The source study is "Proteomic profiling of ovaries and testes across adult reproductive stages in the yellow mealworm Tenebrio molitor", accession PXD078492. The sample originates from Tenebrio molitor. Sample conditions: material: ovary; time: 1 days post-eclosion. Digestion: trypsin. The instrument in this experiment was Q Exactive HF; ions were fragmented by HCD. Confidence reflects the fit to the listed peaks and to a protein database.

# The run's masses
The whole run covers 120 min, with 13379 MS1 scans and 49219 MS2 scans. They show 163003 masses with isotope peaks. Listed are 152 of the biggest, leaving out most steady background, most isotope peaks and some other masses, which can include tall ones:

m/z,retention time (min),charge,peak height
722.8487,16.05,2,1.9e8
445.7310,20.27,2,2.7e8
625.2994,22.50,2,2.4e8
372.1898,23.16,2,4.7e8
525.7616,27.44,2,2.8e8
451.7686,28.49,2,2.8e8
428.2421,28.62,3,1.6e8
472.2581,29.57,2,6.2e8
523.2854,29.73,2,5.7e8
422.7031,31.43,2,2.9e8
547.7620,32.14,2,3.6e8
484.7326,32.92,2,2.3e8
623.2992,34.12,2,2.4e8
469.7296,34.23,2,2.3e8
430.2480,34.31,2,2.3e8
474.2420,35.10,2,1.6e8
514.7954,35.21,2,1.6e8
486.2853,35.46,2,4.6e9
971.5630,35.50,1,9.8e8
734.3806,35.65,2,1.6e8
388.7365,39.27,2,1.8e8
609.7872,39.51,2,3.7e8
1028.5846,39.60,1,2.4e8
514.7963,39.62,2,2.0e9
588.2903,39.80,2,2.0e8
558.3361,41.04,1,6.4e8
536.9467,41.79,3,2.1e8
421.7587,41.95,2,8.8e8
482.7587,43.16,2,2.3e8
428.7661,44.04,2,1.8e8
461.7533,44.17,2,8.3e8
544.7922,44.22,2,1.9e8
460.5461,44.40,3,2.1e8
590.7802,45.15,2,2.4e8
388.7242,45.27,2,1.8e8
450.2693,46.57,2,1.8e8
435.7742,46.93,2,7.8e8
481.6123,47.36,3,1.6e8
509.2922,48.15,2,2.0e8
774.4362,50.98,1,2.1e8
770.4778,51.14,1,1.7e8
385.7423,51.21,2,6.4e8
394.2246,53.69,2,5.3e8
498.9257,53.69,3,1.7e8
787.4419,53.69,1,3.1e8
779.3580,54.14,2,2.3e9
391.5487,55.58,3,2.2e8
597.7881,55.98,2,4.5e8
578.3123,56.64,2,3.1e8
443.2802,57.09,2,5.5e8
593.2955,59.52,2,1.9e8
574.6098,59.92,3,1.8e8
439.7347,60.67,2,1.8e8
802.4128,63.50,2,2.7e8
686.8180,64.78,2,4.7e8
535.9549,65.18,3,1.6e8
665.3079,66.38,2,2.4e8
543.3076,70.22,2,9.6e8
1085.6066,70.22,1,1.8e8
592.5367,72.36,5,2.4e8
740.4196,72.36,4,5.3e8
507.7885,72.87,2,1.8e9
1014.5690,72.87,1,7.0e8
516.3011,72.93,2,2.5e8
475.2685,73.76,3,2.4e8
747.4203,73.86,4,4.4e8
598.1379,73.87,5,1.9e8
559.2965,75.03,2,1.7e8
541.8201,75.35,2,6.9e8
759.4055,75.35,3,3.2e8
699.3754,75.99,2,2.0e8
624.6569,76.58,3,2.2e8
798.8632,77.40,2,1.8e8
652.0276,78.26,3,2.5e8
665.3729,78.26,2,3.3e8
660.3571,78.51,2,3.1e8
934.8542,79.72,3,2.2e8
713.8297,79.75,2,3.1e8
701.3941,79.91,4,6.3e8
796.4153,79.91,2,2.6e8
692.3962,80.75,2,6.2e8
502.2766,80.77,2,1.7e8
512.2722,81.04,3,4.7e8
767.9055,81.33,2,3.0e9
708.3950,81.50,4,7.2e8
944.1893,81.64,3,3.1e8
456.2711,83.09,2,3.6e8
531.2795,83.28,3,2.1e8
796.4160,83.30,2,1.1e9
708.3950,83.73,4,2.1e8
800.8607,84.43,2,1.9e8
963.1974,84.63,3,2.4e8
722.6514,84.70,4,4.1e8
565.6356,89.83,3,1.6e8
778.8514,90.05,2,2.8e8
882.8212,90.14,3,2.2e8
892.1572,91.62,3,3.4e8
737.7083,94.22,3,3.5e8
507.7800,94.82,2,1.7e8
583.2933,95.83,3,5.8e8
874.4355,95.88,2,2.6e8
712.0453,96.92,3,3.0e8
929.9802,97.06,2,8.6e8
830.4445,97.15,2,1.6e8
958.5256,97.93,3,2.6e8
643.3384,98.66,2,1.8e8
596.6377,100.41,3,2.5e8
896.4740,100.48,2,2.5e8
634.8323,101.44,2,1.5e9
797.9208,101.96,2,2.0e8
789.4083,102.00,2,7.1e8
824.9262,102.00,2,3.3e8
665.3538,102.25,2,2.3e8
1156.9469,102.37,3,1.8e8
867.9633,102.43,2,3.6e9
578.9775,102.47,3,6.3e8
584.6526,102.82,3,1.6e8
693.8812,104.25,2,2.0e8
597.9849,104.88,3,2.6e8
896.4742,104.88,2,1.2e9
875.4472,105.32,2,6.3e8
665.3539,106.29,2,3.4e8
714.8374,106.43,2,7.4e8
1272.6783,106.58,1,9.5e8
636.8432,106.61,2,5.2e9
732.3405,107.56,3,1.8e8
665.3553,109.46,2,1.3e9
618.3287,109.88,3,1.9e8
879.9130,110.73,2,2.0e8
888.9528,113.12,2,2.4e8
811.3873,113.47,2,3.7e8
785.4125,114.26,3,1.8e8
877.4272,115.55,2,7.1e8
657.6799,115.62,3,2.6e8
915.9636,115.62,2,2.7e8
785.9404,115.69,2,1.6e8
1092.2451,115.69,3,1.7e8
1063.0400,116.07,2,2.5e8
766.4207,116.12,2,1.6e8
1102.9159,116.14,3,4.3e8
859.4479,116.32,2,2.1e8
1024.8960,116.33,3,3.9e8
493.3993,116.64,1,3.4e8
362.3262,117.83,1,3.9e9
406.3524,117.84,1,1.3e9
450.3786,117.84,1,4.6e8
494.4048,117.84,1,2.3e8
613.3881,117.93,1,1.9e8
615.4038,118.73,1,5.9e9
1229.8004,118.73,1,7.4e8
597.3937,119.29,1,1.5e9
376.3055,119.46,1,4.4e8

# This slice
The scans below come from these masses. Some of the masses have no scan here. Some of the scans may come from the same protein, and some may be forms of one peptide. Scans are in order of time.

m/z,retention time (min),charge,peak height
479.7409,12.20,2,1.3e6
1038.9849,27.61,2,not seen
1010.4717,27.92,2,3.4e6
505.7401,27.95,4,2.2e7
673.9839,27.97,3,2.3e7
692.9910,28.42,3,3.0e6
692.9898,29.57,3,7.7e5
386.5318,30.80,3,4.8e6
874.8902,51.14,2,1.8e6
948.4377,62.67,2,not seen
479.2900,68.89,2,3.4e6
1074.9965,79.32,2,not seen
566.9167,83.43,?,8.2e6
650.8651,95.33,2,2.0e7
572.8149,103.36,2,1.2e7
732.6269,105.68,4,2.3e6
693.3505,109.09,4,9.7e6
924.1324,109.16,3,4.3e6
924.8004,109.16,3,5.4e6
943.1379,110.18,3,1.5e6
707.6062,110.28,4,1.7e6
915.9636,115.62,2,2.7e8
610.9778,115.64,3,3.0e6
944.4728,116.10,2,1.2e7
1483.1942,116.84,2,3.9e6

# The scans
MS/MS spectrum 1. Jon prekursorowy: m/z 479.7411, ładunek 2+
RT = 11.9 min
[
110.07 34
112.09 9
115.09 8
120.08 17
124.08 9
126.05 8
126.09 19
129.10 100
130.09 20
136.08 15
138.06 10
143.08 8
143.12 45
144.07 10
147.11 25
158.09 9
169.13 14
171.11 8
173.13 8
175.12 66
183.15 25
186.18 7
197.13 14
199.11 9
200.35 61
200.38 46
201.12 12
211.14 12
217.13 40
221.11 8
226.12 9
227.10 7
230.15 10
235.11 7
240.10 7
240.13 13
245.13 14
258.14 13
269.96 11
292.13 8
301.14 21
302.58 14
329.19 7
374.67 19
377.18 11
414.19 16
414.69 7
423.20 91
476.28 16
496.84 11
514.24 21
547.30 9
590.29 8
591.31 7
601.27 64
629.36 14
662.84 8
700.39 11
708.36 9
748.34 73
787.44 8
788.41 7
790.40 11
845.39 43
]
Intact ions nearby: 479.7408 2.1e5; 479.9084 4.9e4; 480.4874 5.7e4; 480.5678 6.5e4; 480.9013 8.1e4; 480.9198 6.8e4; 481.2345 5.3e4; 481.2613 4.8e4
Assignment: IPFSHSDR - 95%
From: arginine kinase (GEV33_003663, A0A8J6LH90)
Interpreted peaks:
mz,ion
423.20,y7(2+)
748.34,y6
175.12,y1
601.27,y5
845.39,y7
217.13,PF-CO internal
110.07,imm H
183.15,a2
514.24,y4
301.14,y5(2+)
374.67,y6(2+)
120.08,imm F
414.19,y7-H2O(2+)
245.13,PF internal
211.14,b2
377.18,y3
112.09,imm R-NH3
158.09,y1-NH3
292.13,y5-H2O(2+)
414.69,y7-NH3(2+)

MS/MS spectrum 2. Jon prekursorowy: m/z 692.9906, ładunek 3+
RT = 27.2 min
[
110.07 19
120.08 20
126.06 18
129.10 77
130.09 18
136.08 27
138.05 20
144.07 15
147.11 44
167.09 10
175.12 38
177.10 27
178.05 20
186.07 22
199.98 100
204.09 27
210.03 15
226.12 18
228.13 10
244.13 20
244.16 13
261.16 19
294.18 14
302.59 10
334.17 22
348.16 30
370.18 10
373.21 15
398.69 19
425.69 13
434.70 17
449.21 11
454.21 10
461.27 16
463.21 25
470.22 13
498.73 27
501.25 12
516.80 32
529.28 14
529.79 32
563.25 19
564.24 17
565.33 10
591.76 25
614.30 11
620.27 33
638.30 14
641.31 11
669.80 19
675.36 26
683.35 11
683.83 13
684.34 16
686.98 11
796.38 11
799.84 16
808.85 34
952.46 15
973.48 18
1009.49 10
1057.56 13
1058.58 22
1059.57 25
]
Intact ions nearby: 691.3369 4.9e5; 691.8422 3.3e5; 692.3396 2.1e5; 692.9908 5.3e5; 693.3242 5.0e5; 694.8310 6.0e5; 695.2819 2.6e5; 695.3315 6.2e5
Assignment: not identified

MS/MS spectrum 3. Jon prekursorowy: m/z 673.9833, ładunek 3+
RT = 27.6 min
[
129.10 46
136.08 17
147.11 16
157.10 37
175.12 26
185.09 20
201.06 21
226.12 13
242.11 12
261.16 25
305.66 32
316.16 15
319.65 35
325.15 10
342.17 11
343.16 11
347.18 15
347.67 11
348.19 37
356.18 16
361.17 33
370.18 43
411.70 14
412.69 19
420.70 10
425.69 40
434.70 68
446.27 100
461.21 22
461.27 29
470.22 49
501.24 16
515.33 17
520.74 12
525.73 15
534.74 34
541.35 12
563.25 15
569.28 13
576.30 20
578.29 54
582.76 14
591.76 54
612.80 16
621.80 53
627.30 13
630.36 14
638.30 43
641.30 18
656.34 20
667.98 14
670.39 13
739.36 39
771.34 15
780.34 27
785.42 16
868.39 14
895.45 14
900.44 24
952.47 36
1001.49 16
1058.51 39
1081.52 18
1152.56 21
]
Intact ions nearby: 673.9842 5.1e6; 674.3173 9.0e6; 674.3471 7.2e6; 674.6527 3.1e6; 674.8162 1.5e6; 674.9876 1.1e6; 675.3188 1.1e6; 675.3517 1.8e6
Assignment: GTRGEHTEAEGGVYDISNK - 99%
From: arginine kinase (GEV33_003663, A0A8J6LH90)
Interpreted peaks:
mz,ion
434.70,b8(2+)
591.76,b12(2+)
470.22,b9(2+)
129.10,y1-H2O
638.30,b6
370.18,b7(2+)
425.69,b8-H2O(2+)
157.10,GV internal
348.19,y3
952.47,y9
319.65,b6(2+)
534.74,b10(2+)
361.17,b7-H2O(2+)
461.27,y4
780.34,b15(2+)
261.16,y2
461.21,b9-H2O(2+)
1152.56,y11
576.30,y5
641.30,b13(2+)
1081.52,y10
136.08,imm Y
147.11,y1
501.24,b5
525.73,b10-H2O(2+)
771.34,b15-H2O(2+)
563.25,b11(2+)
895.45,y8
868.39,b8
582.76,b12-H2O(2+)
667.98,p-H2O(3+)
343.16,EGGV internal

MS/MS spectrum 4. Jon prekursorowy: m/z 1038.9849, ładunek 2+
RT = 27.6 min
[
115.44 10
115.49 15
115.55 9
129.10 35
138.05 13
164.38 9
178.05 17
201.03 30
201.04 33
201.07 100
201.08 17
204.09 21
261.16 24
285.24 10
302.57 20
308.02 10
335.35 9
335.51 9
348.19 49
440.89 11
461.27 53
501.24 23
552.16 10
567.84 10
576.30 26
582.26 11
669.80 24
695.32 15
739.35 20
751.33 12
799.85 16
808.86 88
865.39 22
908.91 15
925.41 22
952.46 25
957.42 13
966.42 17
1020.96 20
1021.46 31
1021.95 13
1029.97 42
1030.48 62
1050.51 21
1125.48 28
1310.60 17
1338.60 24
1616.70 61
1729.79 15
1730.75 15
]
Against scan 3, this peptide measures about 57.03 Da heavier. Shared peaks include scan 3's b5, y2, y3, y4, y5 and y9. Shifted by that mass, divided by the ion's charge: that scan's b6 to 695.32, b8 to 925.41, b13(2+) to 669.80, b15(2+) to 808.86.
Assignment: GTRGEH(+57.02)TEAEGGVYDISNK - 70%
From: arginine kinase (GEV33_003663, A0A8J6LH90), if the peptide is right
Interpreted peaks:
mz,ion
808.86,b15(2+)
1030.48,p-NH3(2+)
1616.70,b15
461.27,y4
348.19,y3
1029.97,p-H2O(2+)
129.10,y1-H2O
1125.48,b10
576.30,y5
952.46,y9
1338.60,b13
669.80,b13(2+)
261.16,y2
501.24,b5
865.39,b16(2+)
925.41,b8
739.35,y6
1310.60,a13
799.85,b15-H2O(2+)
695.32,b6
908.91,b17(2+)
1729.79,b16
957.42,b18-NH3(2+)
751.33,b14(2+)

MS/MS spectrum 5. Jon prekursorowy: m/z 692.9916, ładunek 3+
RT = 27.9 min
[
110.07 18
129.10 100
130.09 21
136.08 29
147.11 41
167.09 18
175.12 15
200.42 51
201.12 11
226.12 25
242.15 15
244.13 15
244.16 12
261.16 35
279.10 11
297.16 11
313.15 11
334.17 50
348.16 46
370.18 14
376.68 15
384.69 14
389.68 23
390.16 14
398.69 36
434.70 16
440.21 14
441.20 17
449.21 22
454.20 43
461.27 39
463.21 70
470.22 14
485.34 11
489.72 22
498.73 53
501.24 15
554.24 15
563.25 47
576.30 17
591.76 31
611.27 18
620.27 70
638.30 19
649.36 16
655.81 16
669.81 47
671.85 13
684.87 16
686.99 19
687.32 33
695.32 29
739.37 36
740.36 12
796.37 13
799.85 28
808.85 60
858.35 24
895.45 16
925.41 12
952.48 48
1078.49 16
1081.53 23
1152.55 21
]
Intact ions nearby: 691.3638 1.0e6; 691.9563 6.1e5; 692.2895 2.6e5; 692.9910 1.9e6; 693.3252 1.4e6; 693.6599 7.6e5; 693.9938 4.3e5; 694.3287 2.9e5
Relative to scan 3, the neutral mass is about 57.02 Da heavier. Recurring here: scan 3's y1, y2, y4, y5, y8, y9, y10 and y11. Moved by the same mass, divided by the ion's charge: scan 3's b6 to 695.32, b6(2+) to 348.16, b7(2+) to 398.69, b8 to 925.41, b8(2+) to 463.21.
Assignment: GTRGEH(+57.02)TEAEGGVYDISNK - 55% or (+57.02)-GTRGEHTEAEGGVYDISNK - 15%
From: arginine kinase (GEV33_003663, A0A8J6LH90), if the peptide is right
Interpreted peaks (best match):
mz,ion
129.10,y1-H2O
620.27,b12(2+)
463.21,b8(2+)
808.85,b15(2+)
498.73,b9(2+)
952.48,y9
563.25,b10(2+)
669.81,b13(2+)
348.16,b6(2+)
454.20,b8-H2O(2+)
147.11,y1
461.27,y4
398.69,b7(2+)
739.37,y6
261.16,y2
687.32,p-NH3(3+)
591.76,b11(2+)
695.32,b6
136.08,imm Y
799.85,b15-H2O(2+)
1081.53,y10
389.68,b7-H2O(2+)
489.72,b9-H2O(2+)
130.09,y1-NH3
1152.55,y11
686.99,p-H2O(3+)
110.07,imm H
611.27,b12-H2O(2+)
576.30,y5
895.45,y8
554.24,b10-H2O(2+)
501.24,b5
244.13,y2-NH3
796.37,b7
925.41,b8
279.10,YD internal
201.12,IS internal

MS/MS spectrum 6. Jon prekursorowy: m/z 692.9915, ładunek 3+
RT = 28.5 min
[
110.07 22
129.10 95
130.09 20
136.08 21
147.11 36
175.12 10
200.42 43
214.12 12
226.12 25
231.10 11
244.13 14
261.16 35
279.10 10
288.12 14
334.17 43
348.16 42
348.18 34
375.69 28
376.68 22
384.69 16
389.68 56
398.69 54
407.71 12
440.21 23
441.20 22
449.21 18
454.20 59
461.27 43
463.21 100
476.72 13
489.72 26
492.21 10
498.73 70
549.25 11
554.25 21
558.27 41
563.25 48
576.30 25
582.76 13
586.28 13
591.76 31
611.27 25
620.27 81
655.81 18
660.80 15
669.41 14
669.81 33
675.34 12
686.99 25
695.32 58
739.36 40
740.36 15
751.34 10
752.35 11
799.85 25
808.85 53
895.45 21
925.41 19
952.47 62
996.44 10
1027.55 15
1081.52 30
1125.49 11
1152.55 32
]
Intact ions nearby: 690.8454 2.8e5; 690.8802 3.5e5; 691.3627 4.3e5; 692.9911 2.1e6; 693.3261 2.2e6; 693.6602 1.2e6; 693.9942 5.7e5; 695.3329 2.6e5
Compared with scan 3, this peptide measures about 57.02 Da heavier. Recurring here: scan 3's y1, y2, y4, y5, y8, y9, y10 and y11. Moved by the same mass, divided by the ion's charge: that scan's b5 to 558.27, b6 to 695.32, b6(2+) to 348.16, b7(2+) to 398.69, b8 to 925.41.
Assignment: (+57.02)-GTRGEHTEAEGGVYDISNK - 65% or GTRGE(+57.02)HTEAEGGVYDISNK - 5%
From: arginine kinase (GEV33_003663, A0A8J6LH90), if the peptide is right
Interpreted peaks (best match):
mz,ion
463.21,b8(2+)
129.10,y1-H2O
620.27,b12(2+)
498.73,b9(2+)
952.47,y9
454.20,b8-H2O(2+)
695.32,b6
389.68,b7-H2O(2+)
398.69,b7(2+)
808.85,b15(2+)
563.25,b10(2+)
461.27,y4
348.16,b6(2+)
558.27,b5
739.36,y6
147.11,y1
261.16,y2
669.81,b13(2+)
1152.55,y11
591.76,b11(2+)
1081.52,y10
489.72,b9-H2O(2+)
799.85,b15-H2O(2+)
611.27,b12-H2O(2+)
686.99,p-H2O(3+)
576.30,y5
110.07,imm H
554.25,b10-H2O(2+)
136.08,imm Y
895.45,y8
130.09,y1-NH3
925.41,b8
660.80,b13-H2O(2+)
244.13,y2-NH3
582.76,b11-H2O(2+)
214.12,GGV internal
231.10,TE internal
1125.49,b10
751.34,b14(2+)
279.10,YD internal
996.44,b9

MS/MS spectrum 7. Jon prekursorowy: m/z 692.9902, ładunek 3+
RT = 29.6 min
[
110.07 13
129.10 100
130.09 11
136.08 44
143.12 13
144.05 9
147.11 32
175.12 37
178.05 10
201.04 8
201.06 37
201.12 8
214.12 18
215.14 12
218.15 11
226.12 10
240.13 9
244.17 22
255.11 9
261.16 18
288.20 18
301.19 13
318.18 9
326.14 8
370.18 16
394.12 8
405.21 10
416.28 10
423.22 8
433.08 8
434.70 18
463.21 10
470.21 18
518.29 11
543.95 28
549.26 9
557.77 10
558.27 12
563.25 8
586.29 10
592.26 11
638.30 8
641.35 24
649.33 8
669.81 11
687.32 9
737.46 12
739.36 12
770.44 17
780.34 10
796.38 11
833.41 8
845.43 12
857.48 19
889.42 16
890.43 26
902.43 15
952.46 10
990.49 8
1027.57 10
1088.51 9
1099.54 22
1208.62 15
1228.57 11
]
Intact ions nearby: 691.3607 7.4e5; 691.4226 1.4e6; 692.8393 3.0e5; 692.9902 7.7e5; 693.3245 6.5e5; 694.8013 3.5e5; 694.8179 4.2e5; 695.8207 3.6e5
Assignment: not identified

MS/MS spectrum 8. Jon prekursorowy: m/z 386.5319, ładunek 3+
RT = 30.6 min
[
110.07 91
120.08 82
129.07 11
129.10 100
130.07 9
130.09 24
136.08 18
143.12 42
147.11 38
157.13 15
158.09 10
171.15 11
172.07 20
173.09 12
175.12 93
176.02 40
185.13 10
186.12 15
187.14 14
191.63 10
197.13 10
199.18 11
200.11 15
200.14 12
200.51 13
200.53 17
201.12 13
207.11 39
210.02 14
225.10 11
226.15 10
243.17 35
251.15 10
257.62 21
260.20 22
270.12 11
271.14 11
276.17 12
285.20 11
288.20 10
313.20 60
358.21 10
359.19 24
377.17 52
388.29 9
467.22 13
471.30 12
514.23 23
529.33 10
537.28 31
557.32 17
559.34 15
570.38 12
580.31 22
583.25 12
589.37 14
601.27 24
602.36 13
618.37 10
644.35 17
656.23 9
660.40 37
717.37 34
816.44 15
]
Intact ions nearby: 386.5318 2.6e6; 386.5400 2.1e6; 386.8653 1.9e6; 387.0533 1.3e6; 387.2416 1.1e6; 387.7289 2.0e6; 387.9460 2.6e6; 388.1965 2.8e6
Against scan 1, the neutral mass is about 199.11 Da heavier. The peaks in common include that scan's y1, y3, y4 and y5.
Assignment: (+43.01)-RIPFSHSDR - 70%
From: arginine kinase (GEV33_003663, A0A8J6LH90), if the peptide is right
Interpreted peaks:
mz,ion
175.12,y1
110.07,imm H
120.08,imm F
313.20,b2
377.17,y3
601.27,y5
514.23,y4
257.62,y4(2+)
557.32,b4
644.35,b5
200.11,b1
583.25,y5-H2O
285.20,a2
158.09,y1-NH3

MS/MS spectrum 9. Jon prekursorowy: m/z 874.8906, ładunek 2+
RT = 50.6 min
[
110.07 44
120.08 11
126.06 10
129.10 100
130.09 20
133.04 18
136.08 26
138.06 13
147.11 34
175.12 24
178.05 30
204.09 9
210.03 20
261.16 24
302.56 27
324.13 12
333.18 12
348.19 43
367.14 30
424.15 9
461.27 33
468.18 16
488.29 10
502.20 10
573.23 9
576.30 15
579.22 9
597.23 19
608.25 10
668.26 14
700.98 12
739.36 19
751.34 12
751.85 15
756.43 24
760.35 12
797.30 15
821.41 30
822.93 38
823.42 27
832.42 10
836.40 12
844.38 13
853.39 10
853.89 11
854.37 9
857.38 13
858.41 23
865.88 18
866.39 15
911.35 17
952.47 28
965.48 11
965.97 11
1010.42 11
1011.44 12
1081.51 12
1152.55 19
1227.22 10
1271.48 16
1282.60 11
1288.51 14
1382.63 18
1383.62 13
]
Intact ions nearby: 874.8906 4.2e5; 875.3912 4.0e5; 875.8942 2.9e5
Relative to scan 3, this peptide measures about 271.16 Da lighter. Recurring here: scan 3's y1, y2, y3, y4, y5, y9, y10 and y11. Moved by the same mass: scan 3's b6 to 367.14 (b3 here), b8 to 597.23 (b5 here).
Assignment: (+43.01)-GEHTEAEGGVYDISNK - 85%
From: arginine kinase (GEV33_003663, A0A8J6LH90)
Interpreted peaks:
mz,ion
129.10,y1-H2O
110.07,imm H
348.19,y3
147.11,y1
461.27,y4
367.14,b3
821.41,y7-NH3
952.47,y9
136.08,imm Y
261.16,y2
130.09,y1-NH3
1152.55,y11
739.36,y6
597.23,b5
1382.63,y13
865.88,p-H2O(2+)
911.35,b9
468.18,b4
797.30,b7
576.30,y5
751.85,y14-NH3(2+)
1288.51,b12
668.26,b6
760.35,y14(2+)
751.34,y14-H2O(2+)
1081.51,y10
1010.42,b10
579.22,b5-H2O

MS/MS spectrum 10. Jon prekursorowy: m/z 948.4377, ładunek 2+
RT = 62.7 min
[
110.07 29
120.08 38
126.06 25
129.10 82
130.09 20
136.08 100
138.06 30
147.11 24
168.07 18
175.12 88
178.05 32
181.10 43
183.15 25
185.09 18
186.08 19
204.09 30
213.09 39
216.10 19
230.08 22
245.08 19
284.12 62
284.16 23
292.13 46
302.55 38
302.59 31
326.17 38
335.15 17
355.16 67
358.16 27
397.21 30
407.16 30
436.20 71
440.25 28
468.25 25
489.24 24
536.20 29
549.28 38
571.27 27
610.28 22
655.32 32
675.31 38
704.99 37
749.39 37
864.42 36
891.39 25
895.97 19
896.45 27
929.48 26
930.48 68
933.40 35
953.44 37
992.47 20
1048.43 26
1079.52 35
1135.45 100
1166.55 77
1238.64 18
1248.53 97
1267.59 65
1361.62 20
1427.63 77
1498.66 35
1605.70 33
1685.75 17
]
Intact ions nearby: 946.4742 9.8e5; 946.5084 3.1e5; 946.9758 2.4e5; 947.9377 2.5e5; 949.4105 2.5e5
Assignment: LPDAAC(+57.02)TSSQDTVITC(+57.02)R as its M+1 isotope - 99%
From: Serine/threonine-protein phosphatase 4 regulatory subunit 2 (GEV33_008987, A0A8J6LHP5)
Interpreted peaks:
mz,ion
175.12,y1
1427.63,y12
1166.55,y10
436.20,y3
355.16,PDAA internal
1267.59,y11
284.12,PDA internal
549.28,y4
326.17,b3
749.39,y6
864.42,y7
1079.52,y9
1498.66,y13
397.21,b4
440.25,a5
468.25,b5
183.15,a2
891.39,y16(2+)
992.47,y8
335.15,y2

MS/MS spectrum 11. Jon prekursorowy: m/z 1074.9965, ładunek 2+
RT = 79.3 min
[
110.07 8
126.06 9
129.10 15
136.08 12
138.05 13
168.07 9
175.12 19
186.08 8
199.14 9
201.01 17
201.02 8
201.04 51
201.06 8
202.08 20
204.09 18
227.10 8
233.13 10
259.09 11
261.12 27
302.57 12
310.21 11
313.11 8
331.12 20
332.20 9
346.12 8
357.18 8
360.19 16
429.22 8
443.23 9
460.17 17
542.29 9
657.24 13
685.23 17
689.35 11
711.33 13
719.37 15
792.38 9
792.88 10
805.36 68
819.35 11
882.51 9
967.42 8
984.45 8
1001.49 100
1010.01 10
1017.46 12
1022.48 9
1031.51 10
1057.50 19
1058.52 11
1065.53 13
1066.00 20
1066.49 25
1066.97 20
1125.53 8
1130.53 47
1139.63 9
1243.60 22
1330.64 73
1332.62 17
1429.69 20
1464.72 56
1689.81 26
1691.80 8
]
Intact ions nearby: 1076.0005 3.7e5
Assignment: NSEEPYVSIEPVPSNTC(+57.02)AR - 99%
From: Serine/threonine-protein phosphatase 4 regulatory subunit 2 (GEV33_008987, A0A8J6LHP5)
Interpreted peaks:
mz,ion
1001.49,y9
1330.64,y12
805.36,y7
1130.53,y10
261.12,PY internal
1689.81,y15
1066.49,p-NH3(2+)
1243.60,y11
1429.69,y13
331.12,b3
202.08,b2
1066.00,p-H2O(2+)
175.12,y1
460.17,b4
360.19,PYV internal
136.08,imm Y
689.35,PYVSIE internal
819.35,b7
259.09,EE internal
233.13,PY-CO internal
313.11,b3-H2O
346.12,SEE internal
984.45,y9-NH3
227.10,EP internal

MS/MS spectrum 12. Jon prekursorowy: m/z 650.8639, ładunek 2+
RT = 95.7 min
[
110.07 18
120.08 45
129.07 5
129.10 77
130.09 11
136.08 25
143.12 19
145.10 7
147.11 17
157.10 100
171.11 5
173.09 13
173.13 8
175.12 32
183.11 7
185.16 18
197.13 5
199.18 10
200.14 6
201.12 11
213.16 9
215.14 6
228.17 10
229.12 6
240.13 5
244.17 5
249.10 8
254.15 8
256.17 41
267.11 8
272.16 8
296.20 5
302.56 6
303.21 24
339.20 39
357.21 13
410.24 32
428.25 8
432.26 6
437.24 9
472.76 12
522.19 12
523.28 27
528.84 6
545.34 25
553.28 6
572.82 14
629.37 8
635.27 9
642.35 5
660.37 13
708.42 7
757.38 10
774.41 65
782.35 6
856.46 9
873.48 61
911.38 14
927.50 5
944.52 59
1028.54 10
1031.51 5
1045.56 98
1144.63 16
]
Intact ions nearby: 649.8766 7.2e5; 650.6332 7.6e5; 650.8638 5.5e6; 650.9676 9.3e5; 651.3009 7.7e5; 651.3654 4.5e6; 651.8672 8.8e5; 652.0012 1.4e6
Assignment: (+43.01)-LVTAVNDIEKR - 90%
From: arginine kinase (GEV33_003663, A0A8J6LH90)
Interpreted peaks:
mz,ion
157.10,b1
1045.56,y9
129.10,a1
774.41,y6
873.48,y7
944.52,y8
256.17,b2
339.20,b3-H2O
410.24,b4-H2O
175.12,y1
523.28,y9(2+)
545.34,y4
303.21,y2
143.12,AV-CO internal
1144.63,y10
572.82,y10(2+)
173.09,TA internal
660.37,y5
357.21,b3
472.76,y8(2+)
201.12,VT internal
228.17,a2
757.38,y6-NH3
1028.54,y9-NH3
437.24,y7(2+)
856.46,y7-NH3
272.16,VTA internal
173.13,VT-CO internal
254.15,VTA-H2O internal
428.25,b4
183.11,VT-H2O internal
145.10,TA-CO internal
432.26,y3
229.12,DI internal
642.35,p-NH3(2+)
171.11,AV internal
927.50,y8-NH3

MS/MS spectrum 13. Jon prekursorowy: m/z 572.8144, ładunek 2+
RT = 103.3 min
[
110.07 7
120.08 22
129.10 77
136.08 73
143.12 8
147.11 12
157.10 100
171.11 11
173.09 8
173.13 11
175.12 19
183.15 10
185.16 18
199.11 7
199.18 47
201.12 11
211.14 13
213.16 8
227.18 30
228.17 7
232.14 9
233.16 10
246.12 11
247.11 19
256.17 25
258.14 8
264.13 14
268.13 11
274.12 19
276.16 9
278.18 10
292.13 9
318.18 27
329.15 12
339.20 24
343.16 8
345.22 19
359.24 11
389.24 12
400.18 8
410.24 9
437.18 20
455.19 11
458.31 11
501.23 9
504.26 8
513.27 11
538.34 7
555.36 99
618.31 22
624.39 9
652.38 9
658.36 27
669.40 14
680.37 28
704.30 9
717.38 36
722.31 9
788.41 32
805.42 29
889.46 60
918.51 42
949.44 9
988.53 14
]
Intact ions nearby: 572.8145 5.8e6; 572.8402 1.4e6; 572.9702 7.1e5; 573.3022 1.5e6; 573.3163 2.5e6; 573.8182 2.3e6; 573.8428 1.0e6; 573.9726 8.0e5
Relative to scan 12, the neutral mass is about 156.10 Da lighter. The peaks in common include that scan's b1 and b2. Shifted by that mass: that scan's y2 to 147.11 (y1 here), y3 to 276.16 (y2 here), y4 to 389.24 (y3 here), y5 to 504.26 (y4 here), y6 to 618.31 (y5 here).
Assignment: (+43.01)-LVTAVNDIEK - 85%
From: arginine kinase (GEV33_003663, A0A8J6LH90)
Interpreted peaks:
mz,ion
157.10,b1
129.10,a1
889.46,y8
717.38,y6
788.41,y7
256.17,b2
339.20,b3-H2O
618.31,y5
988.53,y9
329.15,VND internal
147.11,y1
389.24,y3
410.24,b4-H2O
276.16,y2
504.26,y4
400.18,AVND internal
343.16,NDI internal
258.14,y2-H2O
228.17,a2

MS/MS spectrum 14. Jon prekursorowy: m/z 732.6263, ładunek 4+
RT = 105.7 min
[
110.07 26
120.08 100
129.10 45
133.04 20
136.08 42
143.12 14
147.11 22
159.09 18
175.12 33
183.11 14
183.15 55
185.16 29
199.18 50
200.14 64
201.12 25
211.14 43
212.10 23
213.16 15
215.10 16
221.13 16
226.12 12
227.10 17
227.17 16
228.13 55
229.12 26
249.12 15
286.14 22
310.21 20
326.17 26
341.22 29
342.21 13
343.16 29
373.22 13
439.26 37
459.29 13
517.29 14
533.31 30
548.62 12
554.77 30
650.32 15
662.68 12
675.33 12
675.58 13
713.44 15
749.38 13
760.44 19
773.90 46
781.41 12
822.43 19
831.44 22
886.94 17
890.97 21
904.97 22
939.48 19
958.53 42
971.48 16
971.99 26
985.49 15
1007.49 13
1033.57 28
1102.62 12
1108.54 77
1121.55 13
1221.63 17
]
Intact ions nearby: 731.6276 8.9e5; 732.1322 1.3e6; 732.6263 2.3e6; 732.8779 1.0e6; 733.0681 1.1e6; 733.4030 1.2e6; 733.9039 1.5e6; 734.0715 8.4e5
Assignment: RIPFSHSDRFGFLTFC(+57.02)PTNLGTTVR as its M+1 isotope - 90%
From: arginine kinase (GEV33_003663, A0A8J6LH90)
Interpreted peaks:
mz,ion
120.08,imm F
958.53,y9
175.12,y1
533.31,y5
110.07,imm H
831.44,b14(2+)
904.97,b15(2+)
133.04,imm C(cam)
822.43,b14-H2O(2+)
760.44,y7
675.33,y12-NH3(2+)

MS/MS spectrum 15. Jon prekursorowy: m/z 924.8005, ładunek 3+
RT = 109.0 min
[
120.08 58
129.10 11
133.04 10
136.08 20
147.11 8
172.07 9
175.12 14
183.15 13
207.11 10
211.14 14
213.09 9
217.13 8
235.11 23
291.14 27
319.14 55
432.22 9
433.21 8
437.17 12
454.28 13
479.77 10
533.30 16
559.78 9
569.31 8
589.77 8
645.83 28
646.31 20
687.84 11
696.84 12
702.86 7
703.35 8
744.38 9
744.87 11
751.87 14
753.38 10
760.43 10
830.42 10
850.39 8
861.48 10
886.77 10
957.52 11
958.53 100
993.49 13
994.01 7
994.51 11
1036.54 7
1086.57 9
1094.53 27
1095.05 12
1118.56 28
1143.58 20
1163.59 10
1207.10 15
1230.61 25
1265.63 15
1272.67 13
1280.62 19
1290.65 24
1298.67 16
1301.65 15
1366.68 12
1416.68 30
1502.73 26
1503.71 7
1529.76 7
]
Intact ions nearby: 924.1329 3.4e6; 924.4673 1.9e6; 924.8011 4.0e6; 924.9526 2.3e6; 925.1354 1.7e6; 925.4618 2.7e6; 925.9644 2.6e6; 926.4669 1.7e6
Assignment: IPFSHSDRFGFLTFC(+57.02)PTNLGTTVR as its M+2 isotope - 99%
From: arginine kinase (GEV33_003663, A0A8J6LH90)
Interpreted peaks:
mz,ion
958.53,y9
120.08,imm F
1118.56,y10
235.11,FS internal
646.31,b11(2+)
1280.62,y22(2+)
533.30,y5
1207.10,y21(2+)
1265.63,y11
175.12,y1
211.14,b2
183.15,a2
1095.05,y19(2+)
1366.68,y12
994.51,y17(2+) M+1
744.87,b13-NH3(2+)
861.48,y8
479.77,y9(2+)
753.38,b13(2+)
760.43,y7
133.04,imm C(cam)
207.11,FS-CO internal
1163.59,y20(2+)
744.38,b13-H2O(2+)
559.78,y10(2+)
703.35,b12(2+) M+1
994.01,y17(2+)
702.86,b12(2+)

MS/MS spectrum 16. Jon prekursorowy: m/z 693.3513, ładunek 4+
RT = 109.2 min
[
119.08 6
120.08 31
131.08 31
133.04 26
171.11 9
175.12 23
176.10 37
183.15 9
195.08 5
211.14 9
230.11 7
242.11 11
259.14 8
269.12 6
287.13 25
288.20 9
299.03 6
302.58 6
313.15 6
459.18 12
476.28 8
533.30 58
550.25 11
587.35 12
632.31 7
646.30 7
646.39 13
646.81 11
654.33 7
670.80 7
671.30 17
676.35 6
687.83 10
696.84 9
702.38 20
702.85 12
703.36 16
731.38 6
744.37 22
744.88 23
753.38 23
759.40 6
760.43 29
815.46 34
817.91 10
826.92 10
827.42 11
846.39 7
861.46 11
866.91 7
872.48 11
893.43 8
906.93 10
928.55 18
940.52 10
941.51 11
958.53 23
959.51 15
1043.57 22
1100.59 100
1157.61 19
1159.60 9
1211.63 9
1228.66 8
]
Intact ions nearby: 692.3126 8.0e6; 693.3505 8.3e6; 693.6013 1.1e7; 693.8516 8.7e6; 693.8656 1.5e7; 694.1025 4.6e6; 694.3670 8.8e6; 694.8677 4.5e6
Assignment: IPFSHSDRFGFLTFC(+57.02)PTNLGTTVR - 90%
From: arginine kinase (GEV33_003663, A0A8J6LH90)
Interpreted peaks:
mz,ion
533.30,y5
120.08,imm F
760.43,y7
133.04,imm C(cam)
958.53,y9
175.12,y1
744.88,b13-H2O(2+) M+1
753.38,b13(2+)
744.37,b13-H2O(2+)
703.36,b12(2+) M+1
646.39,y6
702.85,b12(2+)
941.51,y9-NH3
827.42,b14(2+) M+1
906.93,b15(2+)
940.52,y9-H2O
817.91,b14-H2O(2+)
826.92,b14(2+)
211.14,b2
183.15,a2
476.28,y4
731.38,y13-H2O(2+)
313.15,PTN internal

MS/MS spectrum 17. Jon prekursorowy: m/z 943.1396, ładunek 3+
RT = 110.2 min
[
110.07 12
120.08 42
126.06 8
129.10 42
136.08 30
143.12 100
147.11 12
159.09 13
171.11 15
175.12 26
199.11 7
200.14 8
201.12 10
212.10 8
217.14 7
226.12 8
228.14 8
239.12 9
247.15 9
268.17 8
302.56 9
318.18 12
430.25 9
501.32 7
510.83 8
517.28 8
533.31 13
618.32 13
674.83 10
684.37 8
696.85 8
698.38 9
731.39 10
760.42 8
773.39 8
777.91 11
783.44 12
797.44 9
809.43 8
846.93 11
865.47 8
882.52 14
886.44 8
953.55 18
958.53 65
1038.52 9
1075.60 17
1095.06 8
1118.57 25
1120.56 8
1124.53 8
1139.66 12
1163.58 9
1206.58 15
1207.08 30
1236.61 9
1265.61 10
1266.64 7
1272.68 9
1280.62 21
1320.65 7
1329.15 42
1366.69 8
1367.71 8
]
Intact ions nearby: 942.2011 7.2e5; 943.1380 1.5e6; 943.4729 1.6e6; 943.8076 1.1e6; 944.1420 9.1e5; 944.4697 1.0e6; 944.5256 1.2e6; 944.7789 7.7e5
Compared with scan 16, this peptide measures about 57.02 Da heavier. The peaks in common include scan 16's y1, y5, y7 and y9. Shifted by that mass: that scan's b2 to 268.17.
Assignment: (+57.02)-IPFSHSDRFGFLTFC(+57.02)PTNLGTTVR - 85%
From: arginine kinase (GEV33_003663, A0A8J6LH90)
Interpreted peaks:
mz,ion
143.12,a1
958.53,y9
120.08,imm F
1329.15,y23(2+)
1207.08,y21(2+)
175.12,y1
1118.57,y10
1280.62,y22(2+)
171.11,b1
533.31,y5
318.18,GFL internal
110.07,imm H
1265.61,y11
731.39,y13-H2O(2+)
674.83,b11(2+)
201.12,TV internal
1163.58,y20(2+)
1095.06,y19(2+)
228.14,NL internal
200.14,NL-CO internal
1366.69,y12
760.42,y7
886.44,y23(3+)
268.17,b2
199.11,PT internal
1320.65,y23-NH3(2+)

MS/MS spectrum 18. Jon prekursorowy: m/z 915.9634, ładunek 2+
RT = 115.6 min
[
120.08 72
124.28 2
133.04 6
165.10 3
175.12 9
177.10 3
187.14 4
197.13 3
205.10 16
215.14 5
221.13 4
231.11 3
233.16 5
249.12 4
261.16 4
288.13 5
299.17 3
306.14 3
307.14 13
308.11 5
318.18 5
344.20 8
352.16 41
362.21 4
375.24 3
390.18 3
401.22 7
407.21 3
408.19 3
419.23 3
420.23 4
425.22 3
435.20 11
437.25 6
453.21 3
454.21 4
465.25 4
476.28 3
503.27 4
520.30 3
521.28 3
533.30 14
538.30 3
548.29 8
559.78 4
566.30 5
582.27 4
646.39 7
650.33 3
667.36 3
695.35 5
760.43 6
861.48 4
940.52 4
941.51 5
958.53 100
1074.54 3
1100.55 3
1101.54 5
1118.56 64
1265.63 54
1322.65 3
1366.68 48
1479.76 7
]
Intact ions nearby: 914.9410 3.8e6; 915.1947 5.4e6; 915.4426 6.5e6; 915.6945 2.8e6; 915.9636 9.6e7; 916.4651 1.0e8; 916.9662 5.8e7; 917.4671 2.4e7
Relative to scan 16, this peptide measures about 939.46 Da lighter. The peaks in common include that scan's y1, y4, y5, y6, y7 and y9.
Assignment: FGFLTFC(+57.02)PTNLGTTVR - 99%
From: arginine kinase (GEV33_003663, A0A8J6LH90)
Interpreted peaks:
mz,ion
958.53,y9
120.08,imm F
1118.56,y10
1265.63,y11
1366.68,y12
352.16,b3
205.10,b2
533.30,y5
175.12,y1
548.29,b5-H2O
344.20,FLT-H2O internal
646.39,y6
1479.76,y13
437.25,a4
760.43,y7
133.04,imm C(cam)
215.14,LT internal
695.35,b6-H2O
318.18,GFL internal
566.30,b5
233.16,FL-CO internal
1101.54,y10-NH3
308.11,FC(+57.02) internal
249.12,TF internal
221.13,TF-CO internal
362.21,FLT internal
261.16,FL internal
861.48,y8
559.78,y10(2+)
940.52,y9-H2O
187.14,LT-CO internal
465.25,b4
419.23,GFLT internal
177.10,a2
1100.55,y10-H2O
375.24,y3
538.30,a5
197.13,LT-H2O internal
476.28,y4
231.11,TF-H2O internal

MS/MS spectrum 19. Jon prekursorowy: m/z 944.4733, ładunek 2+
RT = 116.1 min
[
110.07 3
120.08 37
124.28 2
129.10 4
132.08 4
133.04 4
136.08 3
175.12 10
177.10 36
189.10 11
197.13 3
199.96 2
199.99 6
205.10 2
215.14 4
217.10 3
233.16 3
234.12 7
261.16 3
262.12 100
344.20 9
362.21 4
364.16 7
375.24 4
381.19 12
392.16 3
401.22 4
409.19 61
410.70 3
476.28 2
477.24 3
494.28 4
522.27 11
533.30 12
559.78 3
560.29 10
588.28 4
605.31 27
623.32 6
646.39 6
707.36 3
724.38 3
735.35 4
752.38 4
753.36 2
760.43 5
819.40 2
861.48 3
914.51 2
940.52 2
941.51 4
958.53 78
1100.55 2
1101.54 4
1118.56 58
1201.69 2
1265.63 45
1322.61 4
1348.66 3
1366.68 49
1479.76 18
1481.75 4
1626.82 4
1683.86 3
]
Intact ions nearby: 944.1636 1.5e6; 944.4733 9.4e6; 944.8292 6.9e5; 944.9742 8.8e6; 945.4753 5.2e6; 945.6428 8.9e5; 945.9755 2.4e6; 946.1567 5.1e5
Compared with scan 18, this peptide measures about 57.02 Da heavier. Shared peaks include scan 18's y7, y8, y9, y10, y10(2+), y11, y12 and y13. Shifted by that mass: scan 18's b2 to 262.12, b3 to 409.19, b4 to 522.27, b5 to 623.32.
Assignment: (+57.02)-FGFLTFC(+57.02)PTNLGTTVR - 90%
From: arginine kinase (GEV33_003663, A0A8J6LH90)
Interpreted peaks:
mz,ion
262.12,b2
958.53,y9
409.19,b3
1118.56,y10
1366.68,y12
1265.63,y11
120.08,imm F
177.10,a1
605.31,b5-H2O
1479.76,y13
381.19,a3
533.30,y5
522.27,b4
175.12,y1
344.20,FLT-H2O internal
234.12,a2
646.39,y6
623.32,b5
760.43,y7
1626.82,y14
1101.54,y10-NH3
133.04,imm C(cam)
215.14,LT internal
752.38,b6-H2O
941.51,y9-NH3
494.28,a4
375.24,y3
362.21,FLT internal
233.16,FL-CO internal
861.48,y8
261.16,FL internal
1683.86,y15
1348.66,y12-H2O
197.13,LT-H2O internal
559.78,y10(2+)
205.10,b1
940.52,y9-H2O
1100.55,y10-H2O
476.28,y4

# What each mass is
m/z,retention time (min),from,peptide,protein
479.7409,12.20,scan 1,IPFSHSDR,arginine kinase (A0A8J6LH90)
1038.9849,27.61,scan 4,GTRGEH(+57.02)TEAEGGVYDISNK (uncertain),"arginine kinase (A0A8J6LH90), if the peptide is right"
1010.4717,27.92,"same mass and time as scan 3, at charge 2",GTRGEHTEAEGGVYDISNK,arginine kinase (A0A8J6LH90)
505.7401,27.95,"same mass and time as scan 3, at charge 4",GTRGEHTEAEGGVYDISNK,arginine kinase (A0A8J6LH90)
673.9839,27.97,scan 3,GTRGEHTEAEGGVYDISNK,arginine kinase (A0A8J6LH90)
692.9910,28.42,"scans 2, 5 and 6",(+57.02)-GTRGEHTEAEGGVYDISNK (uncertain),"arginine kinase (A0A8J6LH90), if the peptide is right"
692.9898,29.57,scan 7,no label,-
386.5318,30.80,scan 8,(+43.01)-RIPFSHSDR (uncertain),"arginine kinase (A0A8J6LH90), if the peptide is right"
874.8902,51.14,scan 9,(+43.01)-GEHTEAEGGVYDISNK,arginine kinase (A0A8J6LH90)
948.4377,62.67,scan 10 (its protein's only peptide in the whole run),LPDAAC(+57.02)TSSQDTVITC(+57.02)R as its M+1 isotope,Serine/threonine-protein phosphatase 4 regulatory subunit 2 (A0A8J6LHP5) (rests on one peptide)
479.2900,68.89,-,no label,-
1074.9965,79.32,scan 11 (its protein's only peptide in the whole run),NSEEPYVSIEPVPSNTC(+57.02)AR,Serine/threonine-protein phosphatase 4 regulatory subunit 2 (A0A8J6LHP5) (rests on one peptide)
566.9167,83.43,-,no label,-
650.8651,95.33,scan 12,(+43.01)-LVTAVNDIEKR,arginine kinase (A0A8J6LH90)
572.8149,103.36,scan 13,(+43.01)-LVTAVNDIEK,arginine kinase (A0A8J6LH90)
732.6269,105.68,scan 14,RIPFSHSDRFGFLTFC(+57.02)PTNLGTTVR as its M+1 isotope,arginine kinase (A0A8J6LH90)
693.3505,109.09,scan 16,IPFSHSDRFGFLTFC(+57.02)PTNLGTTVR,arginine kinase (A0A8J6LH90)
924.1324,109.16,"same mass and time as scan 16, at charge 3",IPFSHSDRFGFLTFC(+57.02)PTNLGTTVR,arginine kinase (A0A8J6LH90)
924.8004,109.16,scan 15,IPFSHSDRFGFLTFC(+57.02)PTNLGTTVR as its M+2 isotope,arginine kinase (A0A8J6LH90)
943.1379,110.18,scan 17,(+57.02)-IPFSHSDRFGFLTFC(+57.02)PTNLGTTVR,arginine kinase (A0A8J6LH90)
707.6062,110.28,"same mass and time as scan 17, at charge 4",(+57.02)-IPFSHSDRFGFLTFC(+57.02)PTNLGTTVR,arginine kinase (A0A8J6LH90)
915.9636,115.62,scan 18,FGFLTFC(+57.02)PTNLGTTVR,arginine kinase (A0A8J6LH90)
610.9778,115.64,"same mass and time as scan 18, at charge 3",FGFLTFC(+57.02)PTNLGTTVR,arginine kinase (A0A8J6LH90)
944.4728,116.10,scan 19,(+57.02)-FGFLTFC(+57.02)PTNLGTTVR,arginine kinase (A0A8J6LH90)
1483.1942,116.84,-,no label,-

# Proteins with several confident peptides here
- Scans 1, 3, 9, 12, 13, 14, 15, 16, 17, 18 and 19: 8 peptides of arginine kinase (GEV33_003663, A0A8J6LH90). These scans cover residues 245-279 and 309-327 of its 1942 residues. Scans 4, 5, 6 and 8 may belong here too.
- Scans 10 and 11: 2 peptides of Serine/threonine-protein phosphatase 4 regulatory subunit 2 (GEV33_008987, A0A8J6LHP5). These scans cover residues 217-252 of its 515 residues.